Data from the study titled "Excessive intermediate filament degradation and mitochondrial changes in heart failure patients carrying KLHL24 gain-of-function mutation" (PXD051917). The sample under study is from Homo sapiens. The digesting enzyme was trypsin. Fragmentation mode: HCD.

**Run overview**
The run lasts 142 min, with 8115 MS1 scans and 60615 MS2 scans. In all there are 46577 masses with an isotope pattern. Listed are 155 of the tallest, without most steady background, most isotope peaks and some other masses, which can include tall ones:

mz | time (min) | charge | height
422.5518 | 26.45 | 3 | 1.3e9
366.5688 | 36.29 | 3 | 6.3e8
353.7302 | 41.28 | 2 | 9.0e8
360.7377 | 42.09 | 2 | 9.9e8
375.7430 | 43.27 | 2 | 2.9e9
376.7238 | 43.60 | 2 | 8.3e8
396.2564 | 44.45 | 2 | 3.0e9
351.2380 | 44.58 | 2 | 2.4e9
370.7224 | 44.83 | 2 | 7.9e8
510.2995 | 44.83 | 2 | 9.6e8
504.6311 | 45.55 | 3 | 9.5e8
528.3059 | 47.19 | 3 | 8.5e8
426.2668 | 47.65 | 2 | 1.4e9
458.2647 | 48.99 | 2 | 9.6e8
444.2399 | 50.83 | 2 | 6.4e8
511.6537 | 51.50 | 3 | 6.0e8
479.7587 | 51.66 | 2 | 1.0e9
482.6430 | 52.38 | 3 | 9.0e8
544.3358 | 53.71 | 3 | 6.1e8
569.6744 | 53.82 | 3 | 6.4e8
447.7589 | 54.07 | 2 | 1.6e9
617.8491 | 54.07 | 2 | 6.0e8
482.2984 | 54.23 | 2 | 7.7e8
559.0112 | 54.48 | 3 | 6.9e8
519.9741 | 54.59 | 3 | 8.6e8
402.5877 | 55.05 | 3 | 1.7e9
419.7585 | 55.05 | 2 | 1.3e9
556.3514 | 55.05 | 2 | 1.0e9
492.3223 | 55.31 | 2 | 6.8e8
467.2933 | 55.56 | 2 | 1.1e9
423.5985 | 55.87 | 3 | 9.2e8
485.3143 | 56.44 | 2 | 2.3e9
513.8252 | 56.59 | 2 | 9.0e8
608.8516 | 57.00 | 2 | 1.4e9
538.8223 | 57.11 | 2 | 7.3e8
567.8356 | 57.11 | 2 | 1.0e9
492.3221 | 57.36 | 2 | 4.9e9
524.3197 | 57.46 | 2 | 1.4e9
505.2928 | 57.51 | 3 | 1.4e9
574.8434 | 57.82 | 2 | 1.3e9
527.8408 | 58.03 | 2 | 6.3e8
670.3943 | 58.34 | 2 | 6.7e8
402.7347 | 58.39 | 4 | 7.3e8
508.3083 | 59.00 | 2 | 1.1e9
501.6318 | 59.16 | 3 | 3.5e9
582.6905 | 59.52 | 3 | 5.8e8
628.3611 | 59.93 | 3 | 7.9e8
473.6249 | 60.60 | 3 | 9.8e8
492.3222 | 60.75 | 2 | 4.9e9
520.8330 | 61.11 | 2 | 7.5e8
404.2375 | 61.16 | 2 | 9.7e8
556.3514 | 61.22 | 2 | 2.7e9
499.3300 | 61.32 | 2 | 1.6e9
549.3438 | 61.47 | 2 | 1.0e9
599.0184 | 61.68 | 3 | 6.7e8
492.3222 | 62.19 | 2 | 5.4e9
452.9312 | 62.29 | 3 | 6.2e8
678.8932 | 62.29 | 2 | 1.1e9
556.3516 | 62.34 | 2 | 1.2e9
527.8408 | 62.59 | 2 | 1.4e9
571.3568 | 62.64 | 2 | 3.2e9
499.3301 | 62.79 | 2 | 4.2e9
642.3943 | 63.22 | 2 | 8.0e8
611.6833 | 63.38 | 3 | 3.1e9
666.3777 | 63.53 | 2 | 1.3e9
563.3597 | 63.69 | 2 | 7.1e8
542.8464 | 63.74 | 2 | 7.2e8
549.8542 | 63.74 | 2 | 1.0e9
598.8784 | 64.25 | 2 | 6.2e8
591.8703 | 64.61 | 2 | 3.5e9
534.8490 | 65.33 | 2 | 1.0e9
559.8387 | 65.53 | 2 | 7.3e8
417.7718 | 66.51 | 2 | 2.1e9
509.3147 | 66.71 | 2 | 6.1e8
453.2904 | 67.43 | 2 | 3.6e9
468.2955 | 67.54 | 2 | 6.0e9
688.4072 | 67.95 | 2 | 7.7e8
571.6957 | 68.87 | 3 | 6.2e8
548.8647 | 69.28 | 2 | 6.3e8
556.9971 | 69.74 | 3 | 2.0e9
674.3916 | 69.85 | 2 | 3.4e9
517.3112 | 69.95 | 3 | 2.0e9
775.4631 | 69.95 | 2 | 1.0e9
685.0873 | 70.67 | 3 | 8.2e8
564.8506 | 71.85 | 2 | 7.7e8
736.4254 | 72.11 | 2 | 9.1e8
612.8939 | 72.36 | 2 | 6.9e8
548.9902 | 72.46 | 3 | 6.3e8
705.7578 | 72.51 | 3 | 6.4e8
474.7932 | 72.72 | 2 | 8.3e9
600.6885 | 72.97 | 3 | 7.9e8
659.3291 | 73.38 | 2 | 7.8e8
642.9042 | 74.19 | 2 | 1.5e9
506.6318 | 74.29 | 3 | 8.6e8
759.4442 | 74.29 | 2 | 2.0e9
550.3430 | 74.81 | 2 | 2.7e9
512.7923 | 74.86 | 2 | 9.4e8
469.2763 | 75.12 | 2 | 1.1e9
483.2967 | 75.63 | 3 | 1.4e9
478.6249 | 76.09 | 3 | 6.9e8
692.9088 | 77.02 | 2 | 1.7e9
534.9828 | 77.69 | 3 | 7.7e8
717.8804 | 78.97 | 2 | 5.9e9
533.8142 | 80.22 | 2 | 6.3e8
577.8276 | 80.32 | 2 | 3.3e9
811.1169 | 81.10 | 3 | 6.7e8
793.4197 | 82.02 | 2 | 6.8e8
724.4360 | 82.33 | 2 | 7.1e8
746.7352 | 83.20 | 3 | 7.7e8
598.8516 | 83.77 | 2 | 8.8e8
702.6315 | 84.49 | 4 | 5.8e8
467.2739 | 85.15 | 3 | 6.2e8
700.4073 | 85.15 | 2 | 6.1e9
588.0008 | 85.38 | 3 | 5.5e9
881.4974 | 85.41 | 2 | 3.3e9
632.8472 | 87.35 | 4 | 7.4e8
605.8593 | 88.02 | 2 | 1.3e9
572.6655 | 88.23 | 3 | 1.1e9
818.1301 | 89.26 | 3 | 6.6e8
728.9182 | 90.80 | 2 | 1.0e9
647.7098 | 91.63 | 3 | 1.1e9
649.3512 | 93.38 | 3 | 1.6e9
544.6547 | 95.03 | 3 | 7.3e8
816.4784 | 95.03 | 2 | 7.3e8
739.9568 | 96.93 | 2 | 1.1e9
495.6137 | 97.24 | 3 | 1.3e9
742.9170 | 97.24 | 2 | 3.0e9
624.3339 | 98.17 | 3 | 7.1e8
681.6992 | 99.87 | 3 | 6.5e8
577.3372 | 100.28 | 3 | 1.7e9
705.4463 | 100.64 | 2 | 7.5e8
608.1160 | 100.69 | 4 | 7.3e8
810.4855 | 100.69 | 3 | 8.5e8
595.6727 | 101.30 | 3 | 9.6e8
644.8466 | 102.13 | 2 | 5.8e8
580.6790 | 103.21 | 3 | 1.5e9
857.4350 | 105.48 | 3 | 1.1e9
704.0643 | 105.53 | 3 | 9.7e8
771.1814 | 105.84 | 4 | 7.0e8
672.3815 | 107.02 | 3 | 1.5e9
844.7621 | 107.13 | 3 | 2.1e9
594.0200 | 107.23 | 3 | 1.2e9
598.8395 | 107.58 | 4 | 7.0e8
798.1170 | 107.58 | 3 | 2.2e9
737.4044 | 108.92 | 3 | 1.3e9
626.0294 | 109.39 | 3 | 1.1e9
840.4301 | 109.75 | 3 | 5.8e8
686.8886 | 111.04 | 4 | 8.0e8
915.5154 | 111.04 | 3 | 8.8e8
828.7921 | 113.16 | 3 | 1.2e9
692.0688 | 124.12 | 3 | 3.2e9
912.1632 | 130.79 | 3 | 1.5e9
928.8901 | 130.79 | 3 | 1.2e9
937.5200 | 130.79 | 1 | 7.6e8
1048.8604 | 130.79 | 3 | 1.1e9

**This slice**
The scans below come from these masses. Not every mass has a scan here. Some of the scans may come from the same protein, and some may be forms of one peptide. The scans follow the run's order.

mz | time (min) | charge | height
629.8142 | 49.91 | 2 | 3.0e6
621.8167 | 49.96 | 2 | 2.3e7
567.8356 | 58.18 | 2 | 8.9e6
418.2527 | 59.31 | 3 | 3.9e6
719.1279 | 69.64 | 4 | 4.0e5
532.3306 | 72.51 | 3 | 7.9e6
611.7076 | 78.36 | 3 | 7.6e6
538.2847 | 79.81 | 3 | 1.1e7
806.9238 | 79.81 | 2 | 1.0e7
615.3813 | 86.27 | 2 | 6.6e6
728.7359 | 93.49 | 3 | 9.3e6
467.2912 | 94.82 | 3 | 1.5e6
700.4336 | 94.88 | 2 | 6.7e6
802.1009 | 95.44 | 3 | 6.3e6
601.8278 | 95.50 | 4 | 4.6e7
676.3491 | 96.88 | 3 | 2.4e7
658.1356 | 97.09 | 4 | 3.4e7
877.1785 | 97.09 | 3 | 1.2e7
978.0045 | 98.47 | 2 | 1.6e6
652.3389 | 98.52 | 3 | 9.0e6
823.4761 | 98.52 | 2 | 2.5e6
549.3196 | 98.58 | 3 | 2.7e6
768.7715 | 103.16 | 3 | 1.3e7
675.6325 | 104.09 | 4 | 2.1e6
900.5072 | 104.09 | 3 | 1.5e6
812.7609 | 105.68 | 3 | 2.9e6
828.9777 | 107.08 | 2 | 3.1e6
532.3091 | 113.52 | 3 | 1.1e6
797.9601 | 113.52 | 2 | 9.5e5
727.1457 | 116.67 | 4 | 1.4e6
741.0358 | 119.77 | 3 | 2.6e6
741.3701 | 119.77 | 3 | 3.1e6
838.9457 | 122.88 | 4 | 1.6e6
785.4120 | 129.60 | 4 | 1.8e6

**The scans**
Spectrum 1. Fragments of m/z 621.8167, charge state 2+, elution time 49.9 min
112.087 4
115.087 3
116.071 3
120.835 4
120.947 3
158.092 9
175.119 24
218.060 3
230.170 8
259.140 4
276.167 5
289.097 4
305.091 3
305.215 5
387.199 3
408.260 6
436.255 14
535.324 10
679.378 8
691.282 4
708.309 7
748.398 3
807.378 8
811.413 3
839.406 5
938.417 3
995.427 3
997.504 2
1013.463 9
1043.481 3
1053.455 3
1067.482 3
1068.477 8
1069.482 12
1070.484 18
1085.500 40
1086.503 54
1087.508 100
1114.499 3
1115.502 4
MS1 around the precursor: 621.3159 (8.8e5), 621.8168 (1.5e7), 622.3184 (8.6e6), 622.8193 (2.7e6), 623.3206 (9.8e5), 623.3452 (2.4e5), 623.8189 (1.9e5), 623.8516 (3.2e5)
Best hit: [TMTpro]-MVSGC[Carbamidomethyl]QTR [99%]
Peak assignments:
mz,ion
175.119,y1
276.167,y2
708.309,y6
807.378,y7
436.255,b1
535.324,b2
679.378,b4
839.406,b5
158.092,y1-17
259.140,y2-17
387.199,y3-17
691.282,y6-17
408.260,a1
811.413,a5
305.091,int(SGC[Carbamidomethyl])
112.087,imm R-17
305.215,cleaved tag

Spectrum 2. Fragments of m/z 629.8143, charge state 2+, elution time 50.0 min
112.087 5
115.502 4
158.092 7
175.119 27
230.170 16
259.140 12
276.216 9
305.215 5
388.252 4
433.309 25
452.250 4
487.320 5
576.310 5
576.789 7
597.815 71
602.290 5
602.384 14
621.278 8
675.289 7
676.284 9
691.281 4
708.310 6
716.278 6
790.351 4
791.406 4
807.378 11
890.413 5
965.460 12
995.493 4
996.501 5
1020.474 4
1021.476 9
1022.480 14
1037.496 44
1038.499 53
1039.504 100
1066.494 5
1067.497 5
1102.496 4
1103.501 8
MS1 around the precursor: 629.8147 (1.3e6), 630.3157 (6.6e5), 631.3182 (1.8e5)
Against scan 1, the neutral mass is about 16.00 Da heavier. Recurring here: scan 1's y1, y6 and y7. Shifted by that mass: scan 1's b1 to 452.250.
Best hit: [TMTpro]-M[Oxidation]VSGC[Carbamidomethyl]QTR [99%]
Peak assignments:
mz,ion
175.119,y1
621.278,y5
708.310,y6
807.378,y7
452.250,b1
158.092,y1-17
259.140,y2-17
691.281,y6-17
790.351,y7-17
487.320,b2-64
791.406,b5-64
965.460,b6-18
1066.494,b7-18
597.815,precursor-64^2+
112.087,imm R-17
305.215,cleaved tag
1067.497,b7-18 isotope

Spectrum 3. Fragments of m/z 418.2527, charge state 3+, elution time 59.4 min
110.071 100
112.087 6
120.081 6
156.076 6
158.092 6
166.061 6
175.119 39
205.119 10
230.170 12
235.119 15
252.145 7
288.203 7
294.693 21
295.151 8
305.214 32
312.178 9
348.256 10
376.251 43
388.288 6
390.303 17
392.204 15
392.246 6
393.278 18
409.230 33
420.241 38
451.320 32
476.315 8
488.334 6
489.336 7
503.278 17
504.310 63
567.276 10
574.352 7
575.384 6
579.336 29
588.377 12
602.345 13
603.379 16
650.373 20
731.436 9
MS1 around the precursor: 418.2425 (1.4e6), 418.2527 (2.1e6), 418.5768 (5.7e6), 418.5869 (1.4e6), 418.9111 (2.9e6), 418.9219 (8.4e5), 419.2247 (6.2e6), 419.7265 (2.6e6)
Best hit: [TMTpro]-AQVAGLPHR [99%]
Peak assignments:
mz,ion
175.119,y1
312.178,y2
409.230,y3
205.119,y3^2+
579.336,y5
650.373,y6
376.251,b1
504.310,b2
603.379,b3
731.436,b5
158.092,y1-17
295.151,y2-17
392.204,y3-17
348.256,a1
476.315,a2
575.384,a3
235.119,int(PH)
110.071,imm H
112.087,imm R-17
305.214,cleaved tag

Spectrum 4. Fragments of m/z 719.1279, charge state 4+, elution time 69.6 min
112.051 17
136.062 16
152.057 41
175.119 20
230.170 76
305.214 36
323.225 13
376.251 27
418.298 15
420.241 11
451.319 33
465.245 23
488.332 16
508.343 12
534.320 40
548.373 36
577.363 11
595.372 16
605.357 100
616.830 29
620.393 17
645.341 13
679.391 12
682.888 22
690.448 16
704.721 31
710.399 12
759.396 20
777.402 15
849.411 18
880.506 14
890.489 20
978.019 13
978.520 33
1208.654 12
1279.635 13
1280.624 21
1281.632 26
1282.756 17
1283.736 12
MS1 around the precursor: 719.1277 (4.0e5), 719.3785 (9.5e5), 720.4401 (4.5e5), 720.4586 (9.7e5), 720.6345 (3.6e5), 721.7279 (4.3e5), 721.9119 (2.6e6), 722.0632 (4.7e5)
Best hit: [TMTpro]-C[Carbamidomethyl]PASEIQC[Carbamidomethyl]GSGEC[Carbamidomethyl]IHK[TMTpro]K[TMTpro] [60%]; alternatively other [40%]
Peak assignments:
mz,ion
451.319,y1
465.245,b1
849.411,b5
305.214,cleaved tag

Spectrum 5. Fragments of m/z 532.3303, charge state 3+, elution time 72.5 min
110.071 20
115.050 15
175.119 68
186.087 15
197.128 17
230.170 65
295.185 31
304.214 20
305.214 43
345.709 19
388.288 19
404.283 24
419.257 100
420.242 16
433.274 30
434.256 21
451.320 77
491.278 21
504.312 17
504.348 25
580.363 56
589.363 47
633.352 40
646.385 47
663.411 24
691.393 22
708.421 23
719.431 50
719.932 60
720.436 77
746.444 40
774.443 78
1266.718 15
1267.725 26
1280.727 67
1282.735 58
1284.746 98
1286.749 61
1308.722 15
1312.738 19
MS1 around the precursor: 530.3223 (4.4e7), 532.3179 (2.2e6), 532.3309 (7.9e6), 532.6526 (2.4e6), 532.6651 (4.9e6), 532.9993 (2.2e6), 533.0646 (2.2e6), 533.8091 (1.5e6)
Best hit: [TMTpro]-QAELLEK[TMTpro]R [99%]
Peak assignments:
mz,ion
175.119,y1
304.214,y2^2+
433.274,b1
504.312,b2
633.352,b3
746.444,b4
719.431,y3-17
305.214,cleaved tag
Probable second peptide in the scan: [TMTpro]-NIGGQIQEK[TMTpro] (3+), giving y1 451.320, y2 580.363, b3 589.363, b4 646.385, y3 708.421, b5 774.443

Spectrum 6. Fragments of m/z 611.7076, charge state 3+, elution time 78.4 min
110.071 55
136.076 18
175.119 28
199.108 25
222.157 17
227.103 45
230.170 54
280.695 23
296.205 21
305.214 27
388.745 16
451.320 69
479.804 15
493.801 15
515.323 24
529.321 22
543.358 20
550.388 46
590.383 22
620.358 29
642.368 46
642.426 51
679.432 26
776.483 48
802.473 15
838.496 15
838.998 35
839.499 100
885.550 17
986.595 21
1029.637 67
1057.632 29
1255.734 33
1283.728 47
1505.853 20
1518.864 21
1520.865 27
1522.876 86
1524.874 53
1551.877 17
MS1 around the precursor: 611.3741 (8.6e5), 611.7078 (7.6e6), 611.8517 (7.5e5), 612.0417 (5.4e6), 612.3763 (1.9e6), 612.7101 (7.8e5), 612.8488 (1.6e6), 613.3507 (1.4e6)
Best hit: [TMTpro]-VRVPETAPEVK[TMTpro] [99%]
Peak assignments:
mz,ion
451.320,y1
550.388,y2
679.432,y3
776.483,y4
388.745,y4^2+
280.695,b2^2+
885.550,b5
986.595,b6
493.801,b6^2+
1057.632,b7
529.321,b7^2+
1283.728,b9
642.368,b9^2+
543.358,b2-17
642.426,b3-17
1029.637,a7
1255.734,a9
305.214,cleaved tag

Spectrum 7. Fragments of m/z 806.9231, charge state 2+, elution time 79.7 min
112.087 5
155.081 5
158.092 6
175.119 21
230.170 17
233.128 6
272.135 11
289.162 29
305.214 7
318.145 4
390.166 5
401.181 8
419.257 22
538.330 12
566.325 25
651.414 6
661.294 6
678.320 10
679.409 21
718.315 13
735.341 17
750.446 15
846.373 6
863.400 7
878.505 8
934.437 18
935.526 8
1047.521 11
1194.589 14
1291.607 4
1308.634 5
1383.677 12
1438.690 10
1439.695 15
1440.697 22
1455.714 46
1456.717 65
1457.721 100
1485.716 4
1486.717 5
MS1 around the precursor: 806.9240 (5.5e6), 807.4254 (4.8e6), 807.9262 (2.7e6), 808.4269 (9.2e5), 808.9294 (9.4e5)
Best hit: [TMTpro]-NFIAQGPYENR [99%]
Peak assignments:
mz,ion
175.119,y1
289.162,y2
678.320,y5
735.341,y6
863.400,y7
934.437,y8
1047.521,y9
1194.589,y10
419.257,b1
566.325,b2
679.409,b3
750.446,b4
878.505,b5
935.526,b6
158.092,y1-17
272.135,y2-17
401.181,y3-17
661.294,y5-17
718.315,y6-17
846.373,y7-17
538.330,a2
651.414,a3
155.081,int(GP)
318.145,int(GPY)
390.166,int(PYE)
112.087,imm R-17
305.214,cleaved tag

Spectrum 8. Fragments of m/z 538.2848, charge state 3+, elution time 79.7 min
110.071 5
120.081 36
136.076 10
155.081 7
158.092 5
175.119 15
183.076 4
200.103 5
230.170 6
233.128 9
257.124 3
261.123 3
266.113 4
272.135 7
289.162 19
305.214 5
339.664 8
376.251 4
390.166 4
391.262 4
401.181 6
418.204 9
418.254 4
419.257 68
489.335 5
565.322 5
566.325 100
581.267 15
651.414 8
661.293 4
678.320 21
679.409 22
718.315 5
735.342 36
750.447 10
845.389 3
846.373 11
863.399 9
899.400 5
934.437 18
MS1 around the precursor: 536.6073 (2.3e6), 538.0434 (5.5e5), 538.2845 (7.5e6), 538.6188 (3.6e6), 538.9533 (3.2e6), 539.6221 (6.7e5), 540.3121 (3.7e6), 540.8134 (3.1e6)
The same neutral mass as scan 7, in a different charge state and at about the same time. Recurring here: that scan's b3, b4, y1, y2, y5, y6, y7 and y8.
Best hit: [TMTpro]-NFIAQGPYENR [99%]
Peak assignments:
mz,ion
175.119,y1
289.162,y2
418.204,y3
581.267,y4
678.320,y5
339.664,y5^2+
735.342,y6
863.399,y7
934.437,y8
419.257,b1
566.325,b2
679.409,b3
750.447,b4
158.092,y1-17
272.135,y2-17
401.181,y3-17
661.293,y5-17
718.315,y6-17
845.389,y7-18
846.373,y7-17
391.262,a1
651.414,a3
155.081,int(GP)
200.103,int(AQ)
233.128,int(PY-28)
257.124,int(AQG)
261.123,int(PY)
390.166,int(PYE)
120.081,imm F
136.076,imm Y
305.214,cleaved tag

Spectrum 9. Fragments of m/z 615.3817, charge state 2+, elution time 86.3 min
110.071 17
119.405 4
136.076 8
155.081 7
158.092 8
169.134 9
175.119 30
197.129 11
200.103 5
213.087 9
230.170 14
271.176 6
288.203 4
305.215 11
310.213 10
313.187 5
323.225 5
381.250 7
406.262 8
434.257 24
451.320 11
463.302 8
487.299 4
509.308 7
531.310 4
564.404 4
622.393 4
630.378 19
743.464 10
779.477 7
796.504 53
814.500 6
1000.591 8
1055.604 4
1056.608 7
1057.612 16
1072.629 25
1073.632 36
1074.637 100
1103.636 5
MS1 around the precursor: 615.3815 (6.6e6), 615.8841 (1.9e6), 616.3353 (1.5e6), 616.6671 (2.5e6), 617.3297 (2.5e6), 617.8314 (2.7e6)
Best hit: [TMTpro]-EPVLAQLR [99%]
Peak assignments:
mz,ion
175.119,y1
288.203,y2
487.299,y4
796.504,y7
434.257,b1
531.310,b2
630.378,b3
743.464,b4
814.500,b5
158.092,y1-17
271.176,y2-17
779.477,y7-17
406.262,a1
310.213,int(PVL)
313.187,int(LAQ)
381.250,int(PVLA)
509.308,int(PVLAQ)
622.393,int(PVLAQL)
305.215,cleaved tag

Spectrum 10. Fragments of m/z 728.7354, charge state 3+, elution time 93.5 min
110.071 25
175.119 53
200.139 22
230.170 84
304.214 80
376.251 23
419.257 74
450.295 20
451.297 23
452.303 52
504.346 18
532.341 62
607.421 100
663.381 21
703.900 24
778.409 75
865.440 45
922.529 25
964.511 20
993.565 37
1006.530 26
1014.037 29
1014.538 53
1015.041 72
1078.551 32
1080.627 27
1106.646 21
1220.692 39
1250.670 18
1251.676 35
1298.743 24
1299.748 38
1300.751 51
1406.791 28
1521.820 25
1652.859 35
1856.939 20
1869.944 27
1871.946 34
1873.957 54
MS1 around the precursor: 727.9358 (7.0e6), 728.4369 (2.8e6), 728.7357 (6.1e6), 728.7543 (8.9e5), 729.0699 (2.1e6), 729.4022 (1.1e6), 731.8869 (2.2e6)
Best hit: [TMTpro]-NIMDSVNLAAEDK[TMTpro]R [99%]
Peak assignments:
mz,ion
175.119,y1
607.421,y2
304.214,y2^2+
922.529,y5
993.565,y6
1106.646,y7
1220.692,y8
1406.791,y10
703.900,y10^2+
1521.820,y11
1652.859,y12
419.257,b1
532.341,b2
663.381,b3
778.409,b4
865.440,b5
964.511,b6
1078.551,b7
504.346,a2

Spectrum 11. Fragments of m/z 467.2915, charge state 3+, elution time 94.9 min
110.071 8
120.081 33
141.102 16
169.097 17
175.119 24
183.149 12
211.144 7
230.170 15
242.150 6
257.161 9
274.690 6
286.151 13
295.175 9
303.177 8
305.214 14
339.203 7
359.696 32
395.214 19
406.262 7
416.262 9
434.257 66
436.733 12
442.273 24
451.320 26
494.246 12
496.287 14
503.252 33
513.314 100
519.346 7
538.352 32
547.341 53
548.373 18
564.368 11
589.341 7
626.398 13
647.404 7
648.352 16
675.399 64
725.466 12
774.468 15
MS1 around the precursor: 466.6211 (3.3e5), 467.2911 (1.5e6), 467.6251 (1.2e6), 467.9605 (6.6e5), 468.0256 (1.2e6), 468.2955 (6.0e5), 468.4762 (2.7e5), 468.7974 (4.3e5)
Best hit: [TMTpro]-EIQVIPLQR [99%]
Peak assignments:
mz,ion
175.119,y1
303.177,y2
416.262,y3
513.314,y4
257.161,y4^2+
626.398,y5
725.466,y6
434.257,b1
547.341,b2
675.399,b3
774.468,b4
286.151,y2-17
496.287,y4-17
406.262,a1
519.346,a2
647.404,a3
183.149,int(IP-28)
211.144,int(IP)
242.150,int(IQ)
339.203,int(PLQ)
305.214,cleaved tag

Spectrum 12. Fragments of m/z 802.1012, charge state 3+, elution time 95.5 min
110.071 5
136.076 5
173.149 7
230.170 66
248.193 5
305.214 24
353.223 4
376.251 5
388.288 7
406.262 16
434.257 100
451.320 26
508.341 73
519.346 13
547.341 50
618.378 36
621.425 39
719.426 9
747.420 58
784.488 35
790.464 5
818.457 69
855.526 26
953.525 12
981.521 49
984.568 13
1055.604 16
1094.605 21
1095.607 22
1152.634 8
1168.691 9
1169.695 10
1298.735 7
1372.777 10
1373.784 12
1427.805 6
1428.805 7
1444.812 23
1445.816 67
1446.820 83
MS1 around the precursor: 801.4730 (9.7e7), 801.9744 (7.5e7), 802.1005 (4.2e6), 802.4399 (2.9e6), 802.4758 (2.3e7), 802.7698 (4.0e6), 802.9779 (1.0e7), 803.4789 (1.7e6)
Best hit: [TMTpro]-AHQVVEDGYEFFAK[TMTpro]R [60%]; alternatively [TMTpro]-RTC[Carbamidomethyl]STM[Oxidation]TGPVHFTVGK[TMTpro] at M+1 [10%]; alternatively other [30%]
Peak assignments (first sequence):
mz,ion
376.251,b1
110.071,imm H
136.076,imm Y
305.214,cleaved tag
Probable second peptide in the scan: [TMTpro]-EIAEAYLGK[TMTpro] (2+), giving y1 451.320, y2 508.341, b2 547.341, b3 618.378, y3 621.425, b4 747.420, y4 784.488, b5 818.457, y5 855.526, b6 981.521, y6 984.568, y7 1055.604, b7 1094.605, y8 1168.691

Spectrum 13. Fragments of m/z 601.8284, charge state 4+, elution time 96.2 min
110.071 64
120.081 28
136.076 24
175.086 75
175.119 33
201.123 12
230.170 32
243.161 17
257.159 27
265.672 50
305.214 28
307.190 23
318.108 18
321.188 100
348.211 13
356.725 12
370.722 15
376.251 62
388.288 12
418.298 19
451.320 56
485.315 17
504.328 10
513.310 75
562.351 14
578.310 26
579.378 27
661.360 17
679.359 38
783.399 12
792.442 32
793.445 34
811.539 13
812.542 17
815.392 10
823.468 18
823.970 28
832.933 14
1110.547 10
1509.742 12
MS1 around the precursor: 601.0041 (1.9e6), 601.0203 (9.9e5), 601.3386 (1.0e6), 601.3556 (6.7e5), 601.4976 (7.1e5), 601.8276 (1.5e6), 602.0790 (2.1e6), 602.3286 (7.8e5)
Best hit: [TMTpro]-AHQVVEDGYEFFAK[TMTpro]R [99%]
Peak assignments:
mz,ion
175.119,y1
661.360,y8^2+
783.399,y10^2+
832.933,y11^2+
376.251,b1
513.310,b2
257.159,b2^2+
321.188,b3^2+
370.722,b4^2+
485.315,a2
110.071,imm H
120.081,imm F
136.076,imm Y
305.214,cleaved tag

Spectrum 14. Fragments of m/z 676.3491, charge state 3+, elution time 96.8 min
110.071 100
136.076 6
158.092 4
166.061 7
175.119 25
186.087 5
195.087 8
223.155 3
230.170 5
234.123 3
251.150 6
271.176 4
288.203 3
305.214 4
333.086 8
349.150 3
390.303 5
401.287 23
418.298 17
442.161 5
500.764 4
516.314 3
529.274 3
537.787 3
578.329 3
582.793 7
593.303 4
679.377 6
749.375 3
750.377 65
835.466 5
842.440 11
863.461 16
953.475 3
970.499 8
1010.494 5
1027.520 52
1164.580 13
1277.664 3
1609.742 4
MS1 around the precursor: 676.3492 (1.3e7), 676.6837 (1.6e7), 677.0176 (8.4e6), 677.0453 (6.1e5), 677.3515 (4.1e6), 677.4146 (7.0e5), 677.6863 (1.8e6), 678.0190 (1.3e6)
Best hit: [TMTpro]-IC[Carbamidomethyl]GDIHGQYYDLLR [99%]
Peak assignments:
mz,ion
175.119,y1
288.203,y2
401.287,y3
516.314,y4
679.377,y5
842.440,y6
970.499,y7
1027.520,y8
1164.580,y9
582.793,y9^2+
1277.664,y10
1609.742,y13
418.298,b1
578.329,b2
750.377,b4
863.461,b5
500.764,b6^2+
529.274,b7^2+
593.303,b8^2+
158.092,y1-17
271.176,y2-17
953.475,y7-17
1010.494,y8-17
390.303,a1
835.466,a5
186.087,int(GQ)
195.087,int(HG)
223.155,int(IH-28)
251.150,int(IH)
333.086,int(C[Carbamidomethyl]GD)
349.150,int(GQY)
442.161,int(YYD)
110.071,imm H
136.076,imm Y
305.214,cleaved tag

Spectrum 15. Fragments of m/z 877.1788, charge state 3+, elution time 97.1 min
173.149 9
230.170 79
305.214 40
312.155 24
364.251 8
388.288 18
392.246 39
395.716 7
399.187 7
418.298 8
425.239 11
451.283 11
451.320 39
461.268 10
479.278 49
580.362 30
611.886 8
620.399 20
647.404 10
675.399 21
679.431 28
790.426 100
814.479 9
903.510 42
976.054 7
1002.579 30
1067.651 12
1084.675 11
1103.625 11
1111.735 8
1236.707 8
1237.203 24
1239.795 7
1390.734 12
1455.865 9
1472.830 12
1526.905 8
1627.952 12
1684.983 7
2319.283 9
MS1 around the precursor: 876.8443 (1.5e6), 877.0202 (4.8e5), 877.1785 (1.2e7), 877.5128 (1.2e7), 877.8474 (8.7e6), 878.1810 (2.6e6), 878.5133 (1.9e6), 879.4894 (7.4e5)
Best hit: [TMTpro]-SSPVDLVTATDQK[TMTpro]VEK[TMTpro] [99%]
Peak assignments:
mz,ion
451.320,y1
580.362,y2
679.431,y3
1111.735,y4
1239.795,y5
620.399,y5^2+
1455.865,y7
1526.905,y8
1627.952,y9
814.479,y9^2+
392.246,b1
479.278,b2
675.399,b4
790.426,b5
903.510,b6
1002.579,b7
1103.625,b8
1390.734,b11
976.054,b13^2+
611.886,y5-17^2+
461.268,b2-18
364.251,a1
451.283,a2
647.404,a4
312.155,int(PVD)
399.187,int(SPVD)
425.239,int(PVDL)
305.214,cleaved tag

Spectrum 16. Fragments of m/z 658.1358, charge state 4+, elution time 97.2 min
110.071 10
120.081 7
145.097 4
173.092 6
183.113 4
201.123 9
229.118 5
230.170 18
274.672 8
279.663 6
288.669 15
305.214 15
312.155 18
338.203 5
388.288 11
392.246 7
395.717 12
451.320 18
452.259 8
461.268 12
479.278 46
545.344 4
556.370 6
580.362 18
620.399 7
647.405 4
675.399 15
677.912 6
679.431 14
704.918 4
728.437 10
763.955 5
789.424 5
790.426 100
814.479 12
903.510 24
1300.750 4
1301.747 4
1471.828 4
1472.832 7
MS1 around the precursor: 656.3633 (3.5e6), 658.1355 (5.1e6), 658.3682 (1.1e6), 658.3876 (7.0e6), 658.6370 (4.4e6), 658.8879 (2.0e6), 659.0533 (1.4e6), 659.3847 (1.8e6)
The same neutral mass as scan 15, at another charge and at about the same time. Recurring here: scan 15's b4, b5, b6, y1, y2, y3, y5^2+ and y9^2+.
Best hit: [TMTpro]-SSPVDLVTATDQK[TMTpro]VEK[TMTpro] [99%]
Peak assignments:
mz,ion
451.320,y1
580.362,y2
679.431,y3
556.370,y4^2+
620.399,y5^2+
677.912,y6^2+
728.437,y7^2+
763.955,y8^2+
814.479,y9^2+
392.246,b1
479.278,b2
675.399,b4
790.426,b5
903.510,b6
461.268,b2-18
647.405,a4
145.097,int(TA-28)
173.092,int(TA)
183.113,int(VT-18)
201.123,int(VT)
229.118,int(DL)
312.155,int(PVD)
305.214,cleaved tag

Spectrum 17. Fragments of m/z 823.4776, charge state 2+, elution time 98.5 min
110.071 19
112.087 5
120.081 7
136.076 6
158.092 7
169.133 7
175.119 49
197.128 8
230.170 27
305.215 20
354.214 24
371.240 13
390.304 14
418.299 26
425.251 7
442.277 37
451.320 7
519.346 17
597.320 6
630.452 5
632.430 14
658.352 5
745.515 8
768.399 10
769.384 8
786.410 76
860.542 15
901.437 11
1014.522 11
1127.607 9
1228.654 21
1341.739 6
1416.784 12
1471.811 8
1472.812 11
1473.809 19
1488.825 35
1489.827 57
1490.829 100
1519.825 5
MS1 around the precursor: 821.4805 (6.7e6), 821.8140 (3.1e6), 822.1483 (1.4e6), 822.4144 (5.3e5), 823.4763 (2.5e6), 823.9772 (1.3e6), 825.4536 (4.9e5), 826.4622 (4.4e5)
Best hit: [TMTpro]-LTILDQSEAPVR [99%]
Peak assignments:
mz,ion
175.119,y1
371.240,y3
442.277,y4
658.352,y6
786.410,y7
901.437,y8
1014.522,y9
1127.607,y10
1228.654,y11
418.299,b1
519.346,b2
632.430,b3
745.515,b4
860.542,b5
158.092,y1-17
354.214,y3-17
425.251,y4-17
768.399,y7-18
769.384,y7-17
390.304,a1
169.133,int(PV-28)
197.128,int(PV)
112.087,imm R-17
305.215,cleaved tag

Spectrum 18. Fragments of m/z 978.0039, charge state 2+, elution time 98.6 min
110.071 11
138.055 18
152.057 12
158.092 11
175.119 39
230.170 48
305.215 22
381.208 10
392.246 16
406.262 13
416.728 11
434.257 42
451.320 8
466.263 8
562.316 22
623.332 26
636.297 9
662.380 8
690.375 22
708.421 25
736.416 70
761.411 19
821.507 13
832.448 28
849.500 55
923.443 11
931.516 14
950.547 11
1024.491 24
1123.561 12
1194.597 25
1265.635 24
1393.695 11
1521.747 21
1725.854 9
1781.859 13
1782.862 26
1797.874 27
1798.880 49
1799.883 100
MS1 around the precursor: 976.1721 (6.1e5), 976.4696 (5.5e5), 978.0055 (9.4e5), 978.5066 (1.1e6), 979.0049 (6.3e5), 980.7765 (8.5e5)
Best hit: [TMTpro]-EQQAAVTSSIMQAMR [99%]
Peak assignments:
mz,ion
175.119,y1
636.297,y5
923.443,y8
1024.491,y9
1123.561,y10
1194.597,y11
1265.635,y12
1393.695,y13
1521.747,y14
434.257,b1
562.316,b2
690.375,b3
761.411,b4
832.448,b5
931.516,b6
158.092,y1-17
406.262,a1
662.380,a3
305.215,cleaved tag

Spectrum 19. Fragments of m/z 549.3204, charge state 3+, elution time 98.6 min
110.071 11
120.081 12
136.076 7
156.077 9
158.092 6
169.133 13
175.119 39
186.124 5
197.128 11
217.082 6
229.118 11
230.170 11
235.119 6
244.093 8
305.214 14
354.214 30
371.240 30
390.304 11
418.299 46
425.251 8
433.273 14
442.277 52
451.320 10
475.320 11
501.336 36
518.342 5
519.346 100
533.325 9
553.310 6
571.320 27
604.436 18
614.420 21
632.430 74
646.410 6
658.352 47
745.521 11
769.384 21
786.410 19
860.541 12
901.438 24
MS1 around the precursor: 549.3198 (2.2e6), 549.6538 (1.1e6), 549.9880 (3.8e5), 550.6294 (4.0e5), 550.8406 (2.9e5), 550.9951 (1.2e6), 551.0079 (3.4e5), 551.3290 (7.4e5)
Same neutral mass as scan 17, at another charge and at about the same time. Shared peaks include scan 17's b4, b5, y1, y3, y4, y6, y7 and y8.
Best hit: [TMTpro]-LTILDQSEAPVR [99%]
Peak assignments:
mz,ion
175.119,y1
371.240,y3
186.124,y3^2+
442.277,y4
571.320,y5
658.352,y6
786.410,y7
901.438,y8
418.299,b1
519.346,b2
632.430,b3
745.521,b4
860.541,b5
158.092,y1-17
354.214,y3-17
425.251,y4-17
553.310,y5-18
769.384,y7-17
501.336,b2-18
614.420,b3-18
390.304,a1
604.436,a3
169.133,int(PV-28)
197.128,int(PV)
217.082,int(SE)
229.118,int(LD)
244.093,int(DQ)
305.214,cleaved tag

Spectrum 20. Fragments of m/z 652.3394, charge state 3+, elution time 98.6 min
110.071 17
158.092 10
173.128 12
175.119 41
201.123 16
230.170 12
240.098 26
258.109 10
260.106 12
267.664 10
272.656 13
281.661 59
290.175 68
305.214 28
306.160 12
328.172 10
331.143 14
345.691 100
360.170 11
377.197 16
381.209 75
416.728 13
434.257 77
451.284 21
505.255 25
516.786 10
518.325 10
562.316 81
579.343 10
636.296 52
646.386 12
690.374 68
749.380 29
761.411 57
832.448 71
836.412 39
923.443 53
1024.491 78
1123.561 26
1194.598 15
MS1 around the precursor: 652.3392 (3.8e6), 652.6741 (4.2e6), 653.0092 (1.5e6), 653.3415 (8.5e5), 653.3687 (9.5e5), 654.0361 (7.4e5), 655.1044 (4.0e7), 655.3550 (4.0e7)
The same neutral mass as scan 18, in a different charge state and at about the same time. Shared peaks include that scan's b4, b5, y1, y5, y8, y9, y10 and y11.
Best hit: [TMTpro]-EQQAAVTSSIMQAMR [99%]
Peak assignments:
mz,ion
175.119,y1
306.160,y2
377.197,y3
505.255,y4
636.296,y5
749.380,y6
836.412,y7
923.443,y8
1024.491,y9
1123.561,y10
1194.598,y11
434.257,b1
562.316,b2
690.374,b3
761.411,b4
832.448,b5
158.092,y1-17
360.170,y3-17
173.128,int(VT-28)
201.123,int(VT)
260.106,int(MQ)
331.143,int(MQA)
305.214,cleaved tag

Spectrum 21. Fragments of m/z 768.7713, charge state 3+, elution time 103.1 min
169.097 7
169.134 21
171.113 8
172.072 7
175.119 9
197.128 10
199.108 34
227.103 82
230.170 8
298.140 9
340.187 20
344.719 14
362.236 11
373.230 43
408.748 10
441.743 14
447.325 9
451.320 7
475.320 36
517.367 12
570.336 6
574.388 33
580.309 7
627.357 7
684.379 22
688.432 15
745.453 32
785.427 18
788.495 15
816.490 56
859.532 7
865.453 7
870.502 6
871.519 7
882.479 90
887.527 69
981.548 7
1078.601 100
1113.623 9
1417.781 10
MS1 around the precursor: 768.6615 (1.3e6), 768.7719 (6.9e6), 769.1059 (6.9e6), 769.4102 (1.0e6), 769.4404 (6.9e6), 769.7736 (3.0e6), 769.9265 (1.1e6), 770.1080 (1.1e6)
Best hit: [TMTpro]-GIVNGAAPELPVPTGGPAVGAR [99%]
Peak assignments:
mz,ion
175.119,y1
570.336,y6
627.357,y7
684.379,y8
785.427,y9
882.479,y10
441.743,y10^2+
981.548,y11
1078.601,y12
1417.781,y15
362.236,b1
475.320,b2
574.388,b3
688.432,b4
745.453,b5
816.490,b6
887.527,b7
1113.623,b9
865.453,y10-17
870.502,b7-17
447.325,a2
788.495,a6
859.532,a7
169.097,int(AP)
169.134,int(PV-28)
171.113,int(AV)
172.072,int(NG)
197.128,int(PV)
199.108,int(PT)
227.103,int(PE)
298.140,int(APE)
340.187,int(PEL)

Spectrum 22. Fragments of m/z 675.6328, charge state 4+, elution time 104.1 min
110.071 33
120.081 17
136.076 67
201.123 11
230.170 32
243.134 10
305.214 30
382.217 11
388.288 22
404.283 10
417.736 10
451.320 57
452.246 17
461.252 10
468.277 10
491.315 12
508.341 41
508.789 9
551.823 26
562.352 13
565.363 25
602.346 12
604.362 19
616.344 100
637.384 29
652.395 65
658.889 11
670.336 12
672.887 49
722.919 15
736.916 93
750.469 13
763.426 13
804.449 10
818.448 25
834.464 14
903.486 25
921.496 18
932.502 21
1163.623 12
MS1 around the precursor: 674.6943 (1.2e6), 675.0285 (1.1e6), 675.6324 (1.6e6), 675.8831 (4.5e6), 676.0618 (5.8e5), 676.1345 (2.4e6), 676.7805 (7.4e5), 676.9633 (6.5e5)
Best hit: [TMTpro]-YSDK[TMTpro]ELQYIDAISNK[TMTpro] [99%]
Peak assignments:
mz,ion
451.320,y1
565.363,y2
652.395,y3
468.277,b1
670.336,b3
551.823,b4^2+
616.344,b5^2+
672.887,b6^2+
736.916,b7^2+
818.448,b8^2+
932.502,b10^2+
201.123,int(IS)
243.134,int(EL)
562.352,int(K[TMTpro]E)
136.076,imm Y
305.214,cleaved tag

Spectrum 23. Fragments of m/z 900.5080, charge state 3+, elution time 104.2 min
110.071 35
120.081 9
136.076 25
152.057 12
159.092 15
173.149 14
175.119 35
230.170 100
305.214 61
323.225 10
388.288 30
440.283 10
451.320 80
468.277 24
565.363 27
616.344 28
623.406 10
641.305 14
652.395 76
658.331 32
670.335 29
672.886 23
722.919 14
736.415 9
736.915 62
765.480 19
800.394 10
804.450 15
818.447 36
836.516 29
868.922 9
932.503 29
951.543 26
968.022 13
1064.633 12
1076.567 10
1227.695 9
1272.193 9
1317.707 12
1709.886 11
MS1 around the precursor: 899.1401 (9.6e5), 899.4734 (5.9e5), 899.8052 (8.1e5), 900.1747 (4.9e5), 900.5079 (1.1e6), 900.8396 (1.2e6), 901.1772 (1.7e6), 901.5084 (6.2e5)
The same neutral mass as scan 22, in a different charge state and at about the same time. The peaks in common include scan 22's b5^2+, b6^2+, b7^2+, b8^2+, b10^2+, y1, y2 and y3.
Best hit: [TMTpro]-YSDK[TMTpro]ELQYIDAISNK[TMTpro] [99%]
Peak assignments:
mz,ion
451.320,y1
565.363,y2
652.395,y3
765.480,y4
836.516,y5
951.543,y6
1064.633,y7
1227.695,y8
468.277,b1
670.335,b3
616.344,b5^2+
672.886,b6^2+
736.915,b7^2+
818.447,b8^2+
932.503,b10^2+
968.022,b11^2+
440.283,a1
136.076,imm Y
305.214,cleaved tag

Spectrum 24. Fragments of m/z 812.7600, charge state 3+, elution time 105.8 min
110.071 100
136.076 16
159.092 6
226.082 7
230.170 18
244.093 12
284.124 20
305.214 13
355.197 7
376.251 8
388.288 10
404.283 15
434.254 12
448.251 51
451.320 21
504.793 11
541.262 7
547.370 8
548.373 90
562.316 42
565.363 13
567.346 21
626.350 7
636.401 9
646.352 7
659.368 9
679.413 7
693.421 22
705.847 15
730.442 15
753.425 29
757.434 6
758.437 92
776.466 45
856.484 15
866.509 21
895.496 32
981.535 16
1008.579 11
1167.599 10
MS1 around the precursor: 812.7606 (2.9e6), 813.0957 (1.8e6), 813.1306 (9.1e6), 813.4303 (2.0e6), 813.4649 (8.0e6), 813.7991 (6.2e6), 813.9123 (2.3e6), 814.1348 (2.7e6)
Best hit: [TMTpro]-VYWIDGENEAVYGANK[TMTpro] [99%]
Peak assignments:
mz,ion
451.320,y1
565.363,y2
636.401,y3
693.421,y4
856.484,y5
404.283,b1
567.346,b2
753.425,b3
866.509,b4
981.535,b5
1167.599,b7
136.076,imm Y
159.092,imm W
305.214,cleaved tag
Probable second peptide in the scan: [TMTpro]-AGEPVHIPADVTGLPMPK[TMTpro] (3+), giving y2 548.373, b3 562.316, b4 659.368, y3 679.413, b5 758.437, y4 776.466, b6 895.496, b7 1008.579

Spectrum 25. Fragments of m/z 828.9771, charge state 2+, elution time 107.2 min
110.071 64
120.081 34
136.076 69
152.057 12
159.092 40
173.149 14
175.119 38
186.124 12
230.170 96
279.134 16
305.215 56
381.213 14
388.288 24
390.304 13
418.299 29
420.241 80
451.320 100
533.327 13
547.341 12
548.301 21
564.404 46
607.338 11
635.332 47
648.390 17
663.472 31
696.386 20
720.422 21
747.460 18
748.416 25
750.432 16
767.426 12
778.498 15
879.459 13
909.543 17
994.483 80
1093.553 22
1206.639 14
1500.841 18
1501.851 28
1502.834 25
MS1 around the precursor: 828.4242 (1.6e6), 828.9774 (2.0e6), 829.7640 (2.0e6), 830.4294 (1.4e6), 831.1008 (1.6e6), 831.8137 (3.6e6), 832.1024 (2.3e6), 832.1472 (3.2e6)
Best hit: [TMTpro]-DQSIMDVLK[TMTpro] [99%]
Peak assignments:
mz,ion
451.320,y1
564.404,y2
663.472,y3
778.498,y4
909.543,y5
420.241,b1
548.301,b2
635.332,b3
748.416,b4
879.459,b5
994.483,b6
1093.553,b7
1206.639,b8
607.338,a3
720.422,a4
305.215,cleaved tag

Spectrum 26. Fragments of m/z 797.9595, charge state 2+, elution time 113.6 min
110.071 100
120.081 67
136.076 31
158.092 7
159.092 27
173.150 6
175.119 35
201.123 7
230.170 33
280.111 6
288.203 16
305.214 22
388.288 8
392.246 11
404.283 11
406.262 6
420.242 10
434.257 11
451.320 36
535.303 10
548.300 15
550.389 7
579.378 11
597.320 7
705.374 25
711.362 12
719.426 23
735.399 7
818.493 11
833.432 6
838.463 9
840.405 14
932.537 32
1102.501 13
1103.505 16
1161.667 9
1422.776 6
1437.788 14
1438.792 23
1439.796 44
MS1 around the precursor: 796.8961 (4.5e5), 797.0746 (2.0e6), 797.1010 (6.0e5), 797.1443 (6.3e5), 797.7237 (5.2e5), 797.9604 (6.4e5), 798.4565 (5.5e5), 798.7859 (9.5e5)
Best hit: [TMTpro]-EYIQLVEQLR [99%]
Peak assignments:
mz,ion
175.119,y1
288.203,y2
1161.667,y9
434.257,b1
597.320,b2
838.463,b4
158.092,y1-17
406.262,a1
136.076,imm Y
305.214,cleaved tag

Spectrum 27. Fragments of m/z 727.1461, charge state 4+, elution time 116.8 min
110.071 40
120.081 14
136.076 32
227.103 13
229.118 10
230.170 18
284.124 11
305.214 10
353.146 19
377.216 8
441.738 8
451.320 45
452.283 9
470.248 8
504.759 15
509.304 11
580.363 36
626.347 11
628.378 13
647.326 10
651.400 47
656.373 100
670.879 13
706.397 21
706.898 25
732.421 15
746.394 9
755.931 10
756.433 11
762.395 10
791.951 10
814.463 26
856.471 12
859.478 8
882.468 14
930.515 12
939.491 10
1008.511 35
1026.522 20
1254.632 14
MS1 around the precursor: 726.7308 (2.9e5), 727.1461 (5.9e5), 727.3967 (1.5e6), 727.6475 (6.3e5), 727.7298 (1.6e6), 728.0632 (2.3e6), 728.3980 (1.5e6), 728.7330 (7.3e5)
Best hit: [TMTpro]-GRPGPETDLLAVAEHQALVFGGGPGR [90%]
Peak assignments:
mz,ion
647.326,y7
746.394,y8
859.478,y9
930.515,y10
670.879,b10^2+
706.397,b11^2+
755.931,b12^2+
110.071,imm H
120.081,imm F
305.214,cleaved tag
706.898,b11^2+ isotope
756.433,b12^2+ isotope
Probable second peptide in the scan: [TMTpro]-FGFPEGSVELYAEK[TMTpro] (3+), giving y1 451.320, b2 509.304, y2 580.363, y3 651.400, b3 656.373, y4 814.463, b5 882.468, b6 939.491, b7 1026.522, b9 1254.632

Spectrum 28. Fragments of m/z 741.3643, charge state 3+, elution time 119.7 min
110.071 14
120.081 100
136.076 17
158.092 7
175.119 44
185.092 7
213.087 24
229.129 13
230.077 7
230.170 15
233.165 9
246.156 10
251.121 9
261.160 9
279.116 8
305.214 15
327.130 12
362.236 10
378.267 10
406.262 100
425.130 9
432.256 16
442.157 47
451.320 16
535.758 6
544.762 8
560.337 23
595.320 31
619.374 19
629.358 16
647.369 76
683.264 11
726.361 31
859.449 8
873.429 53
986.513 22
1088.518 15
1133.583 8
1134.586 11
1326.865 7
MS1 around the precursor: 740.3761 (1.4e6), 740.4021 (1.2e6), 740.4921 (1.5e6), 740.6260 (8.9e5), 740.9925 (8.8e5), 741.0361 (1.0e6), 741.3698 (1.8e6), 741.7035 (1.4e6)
Best hit: [TMTpro]-TPGSPDNDFLFMYSVAR at M+1 [80%]; alternatively [TMTpro]-TPGSPDN[Deamidated]DFLFMYSVAR [10%]
Peak assignments (first sequence):
mz,ion
175.119,y1
246.156,y2
432.256,y4
595.320,y5
726.361,y6
873.429,y7
986.513,y8
1133.583,y9
406.262,b1
560.337,b3
647.369,b4
859.449,b6
1088.518,b8
158.092,y1-17
229.129,y2-17
629.358,b4-18
378.267,a1
619.374,a4
185.092,int(SP)
213.087,int(PD)
230.077,int(DN)
233.165,int(FL-28)
251.121,int(FM-28)
261.160,int(FL)
279.116,int(FM)
327.130,int(PDN)
442.157,int(PDND)
120.081,imm F
136.076,imm Y
305.214,cleaved tag
1134.586,y9 isotope

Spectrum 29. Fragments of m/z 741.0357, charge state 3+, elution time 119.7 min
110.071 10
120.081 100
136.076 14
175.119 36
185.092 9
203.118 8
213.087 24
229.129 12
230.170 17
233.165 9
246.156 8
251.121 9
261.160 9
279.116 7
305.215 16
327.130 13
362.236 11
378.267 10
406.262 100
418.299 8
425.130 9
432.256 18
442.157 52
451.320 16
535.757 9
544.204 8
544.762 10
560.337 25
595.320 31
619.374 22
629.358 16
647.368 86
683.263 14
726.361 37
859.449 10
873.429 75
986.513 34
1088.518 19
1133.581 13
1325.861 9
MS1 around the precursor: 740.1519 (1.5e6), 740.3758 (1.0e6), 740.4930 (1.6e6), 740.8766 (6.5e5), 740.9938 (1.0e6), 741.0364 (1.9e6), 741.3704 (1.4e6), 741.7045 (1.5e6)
Best hit: [TMTpro]-TPGSPDNDFLFMYSVAR [99%]
Peak assignments:
mz,ion
175.119,y1
246.156,y2
432.256,y4
595.320,y5
726.361,y6
873.429,y7
986.513,y8
1133.581,y9
406.262,b1
560.337,b3
647.368,b4
859.449,b6
1088.518,b8
229.129,y2-17
629.358,b4-18
378.267,a1
619.374,a4
185.092,int(SP)
213.087,int(PD)
233.165,int(FL-28)
251.121,int(FM-28)
261.160,int(FL)
279.116,int(FM)
327.130,int(PDN)
442.157,int(PDND)
120.081,imm F
136.076,imm Y
305.215,cleaved tag

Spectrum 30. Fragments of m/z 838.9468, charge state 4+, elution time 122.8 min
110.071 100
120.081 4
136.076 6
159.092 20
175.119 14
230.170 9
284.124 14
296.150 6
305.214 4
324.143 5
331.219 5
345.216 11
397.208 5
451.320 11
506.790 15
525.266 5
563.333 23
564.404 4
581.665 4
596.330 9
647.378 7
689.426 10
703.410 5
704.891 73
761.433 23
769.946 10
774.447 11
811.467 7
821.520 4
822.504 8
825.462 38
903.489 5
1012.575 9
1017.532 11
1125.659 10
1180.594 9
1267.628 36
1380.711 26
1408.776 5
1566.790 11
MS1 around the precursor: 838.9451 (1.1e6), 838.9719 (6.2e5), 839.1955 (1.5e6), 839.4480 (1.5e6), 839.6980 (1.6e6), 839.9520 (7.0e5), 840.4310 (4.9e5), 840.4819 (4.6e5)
Best hit: [TMTpro]-RVEPPELPADLQHWISYNEASSQLLR [99%]
Peak assignments:
mz,ion
175.119,y1
703.410,y6
774.447,y7
903.489,y8
1017.532,y9
1180.594,y10
1267.628,y11
1380.711,y12
1566.790,y13
689.426,b3
345.216,b3^2+
1012.575,b6
506.790,b6^2+
1125.659,b7
563.333,b7^2+
647.378,b9^2+
1408.776,b10
704.891,b10^2+
761.433,b11^2+
825.462,b12^2+
596.330,b13^3+
284.124,int(PAD)
296.150,int(HW-28)
324.143,int(HW)
397.208,int(LPAD)
525.266,int(PADLQ)
110.071,imm H
136.076,imm Y
159.092,imm W
305.214,cleaved tag

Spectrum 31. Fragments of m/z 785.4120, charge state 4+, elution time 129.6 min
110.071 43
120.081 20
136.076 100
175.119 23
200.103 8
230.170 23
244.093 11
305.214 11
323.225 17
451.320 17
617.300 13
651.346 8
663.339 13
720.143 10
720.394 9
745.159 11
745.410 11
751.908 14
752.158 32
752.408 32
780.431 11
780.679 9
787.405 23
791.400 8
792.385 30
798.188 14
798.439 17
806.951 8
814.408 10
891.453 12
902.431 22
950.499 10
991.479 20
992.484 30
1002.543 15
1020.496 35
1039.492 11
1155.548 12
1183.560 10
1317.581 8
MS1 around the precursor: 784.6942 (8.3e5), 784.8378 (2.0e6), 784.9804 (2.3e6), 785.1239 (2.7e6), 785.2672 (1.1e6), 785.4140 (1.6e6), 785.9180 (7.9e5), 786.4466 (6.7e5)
Best hit: [TMTpro]-WGDEVEYMLVSFDHENK[TMTpro]K[TMTpro] [90%]
Peak assignments:
mz,ion
451.320,y1
806.951,y8^2+
663.339,b3
792.385,b4
891.453,b5
1020.496,b6
1183.560,b7
798.439,y8-17^2+
244.093,int(EN)
110.071,imm H
120.081,imm F
136.076,imm Y
305.214,cleaved tag

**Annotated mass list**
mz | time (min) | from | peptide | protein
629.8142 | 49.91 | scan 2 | [TMTpro]-M[Oxidation]VSGC[Carbamidomethyl]QTR | LRRC47
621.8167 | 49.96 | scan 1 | [TMTpro]-MVSGC[Carbamidomethyl]QTR | LRRC47
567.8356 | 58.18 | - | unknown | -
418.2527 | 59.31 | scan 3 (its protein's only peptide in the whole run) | [TMTpro]-AQVAGLPHR | GCFC2 (rests on one peptide)
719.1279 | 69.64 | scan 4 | [TMTpro]-C[Carbamidomethyl]PASEIQC[Carbamidomethyl]GSGEC[Carbamidomethyl]IHK[TMTpro]K[TMTpro] (uncertain) | VLDLR, if the peptide is right
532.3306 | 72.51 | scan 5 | [TMTpro]-QAELLEK[TMTpro]R | SRPK2 (or a close relative)
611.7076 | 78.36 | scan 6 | [TMTpro]-VRVPETAPEVK[TMTpro] | UBR3
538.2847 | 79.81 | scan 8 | [TMTpro]-NFIAQGPYENR | ATP6V1B2
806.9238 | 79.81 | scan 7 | [TMTpro]-NFIAQGPYENR | ATP6V1B2
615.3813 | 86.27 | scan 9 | [TMTpro]-EPVLAQLR | EDC4
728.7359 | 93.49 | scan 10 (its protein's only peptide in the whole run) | [TMTpro]-NIMDSVNLAAEDK[TMTpro]R | MFN1 (rests on one peptide)
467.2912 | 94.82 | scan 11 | [TMTpro]-EIQVIPLQR | IMPA1
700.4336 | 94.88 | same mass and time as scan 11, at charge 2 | [TMTpro]-EIQVIPLQR | IMPA1
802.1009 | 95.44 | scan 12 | [TMTpro]-AHQVVEDGYEFFAK[TMTpro]R (uncertain) | PPP1CA (or a close relative), if the peptide is right
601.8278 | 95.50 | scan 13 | [TMTpro]-AHQVVEDGYEFFAK[TMTpro]R | PPP1CA (or a close relative)
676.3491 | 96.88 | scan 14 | [TMTpro]-IC[Carbamidomethyl]GDIHGQYYDLLR | PPP1CA (or a close relative)
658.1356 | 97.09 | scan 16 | [TMTpro]-SSPVDLVTATDQK[TMTpro]VEK[TMTpro] | IMPA1
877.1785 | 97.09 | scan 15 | [TMTpro]-SSPVDLVTATDQK[TMTpro]VEK[TMTpro] | IMPA1
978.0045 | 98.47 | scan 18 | [TMTpro]-EQQAAVTSSIMQAMR | EDC4
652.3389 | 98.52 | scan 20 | [TMTpro]-EQQAAVTSSIMQAMR | EDC4
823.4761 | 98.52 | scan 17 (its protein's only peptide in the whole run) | [TMTpro]-LTILDQSEAPVR | TRAF6 (rests on one peptide)
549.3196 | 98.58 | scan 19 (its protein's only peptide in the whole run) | [TMTpro]-LTILDQSEAPVR | TRAF6 (rests on one peptide)
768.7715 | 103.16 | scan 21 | [TMTpro]-GIVNGAAPELPVPTGGPAVGAR | ATP6V1B2
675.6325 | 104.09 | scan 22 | [TMTpro]-YSDK[TMTpro]ELQYIDAISNK[TMTpro] | BAIAP2
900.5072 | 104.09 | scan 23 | [TMTpro]-YSDK[TMTpro]ELQYIDAISNK[TMTpro] | BAIAP2
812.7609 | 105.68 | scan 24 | [TMTpro]-VYWIDGENEAVYGANK[TMTpro] | VLDLR
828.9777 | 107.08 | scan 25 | [TMTpro]-DQSIMDVLK[TMTpro] | UBR3
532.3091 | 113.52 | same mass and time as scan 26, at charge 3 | [TMTpro]-EYIQLVEQLR | VLDLR
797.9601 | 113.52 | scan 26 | [TMTpro]-EYIQLVEQLR | VLDLR
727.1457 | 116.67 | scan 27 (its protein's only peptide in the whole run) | [TMTpro]-GRPGPETDLLAVAEHQALVFGGGPGR | BORCS6 (rests on one peptide)
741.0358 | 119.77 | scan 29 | [TMTpro]-TPGSPDNDFLFMYSVAR | UBR3
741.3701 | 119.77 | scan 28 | [TMTpro]-TPGSPDNDFLFMYSVAR at M+1 (uncertain) | UBR3
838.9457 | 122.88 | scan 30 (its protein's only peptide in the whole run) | [TMTpro]-RVEPPELPADLQHWISYNEASSQLLR | THEM6 (rests on one peptide)
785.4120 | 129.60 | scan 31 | [TMTpro]-WGDEVEYMLVSFDHENK[TMTpro]K[TMTpro] | GCLC

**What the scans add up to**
- Scans 6, 25, 28 and 29: 3 peptides of E3 ubiquitin-protein ligase UBR3 (UBR3, Q6ZT12). These scans cover residues 369-377, 1002-1012 and 1440-1456 of its 1888 residues.
- Scans 7, 8 and 21: 2 peptides of V-type proton ATPase subunit B, brain isoform (ATP6V1B2, P21281). These scans cover residues 8-29 and 461-471 of its 511 residues.
- Scans 9, 18 and 20: 2 peptides of Enhancer of mRNA-decapping protein 4 (EDC4, Q6P2E9). These scans cover residues 1168-1175 and 1233-1247 of its 1401 residues.
- Scans 11, 15 and 16: 2 peptides of Inositol monophosphatase 1 (IMPA1, P29218). These scans cover residues 37-52 and 265-273 of its 277 residues.
- Scans 13 and 14: 2 peptides of Serine/threonine-protein phosphatase PP1-alpha catalytic subunit (PPP1CA, P62136). These scans cover residues 61-74 and 247-261 of its 330 residues. Each could also come from a close relative. Scan 12 may belong here too.
- Scans 24 and 26: 2 peptides of Very low-density lipoprotein receptor (VLDLR, P98155). These scans cover residues 460-469 and 657-672 of its 873 residues. Scan 4 may belong here too.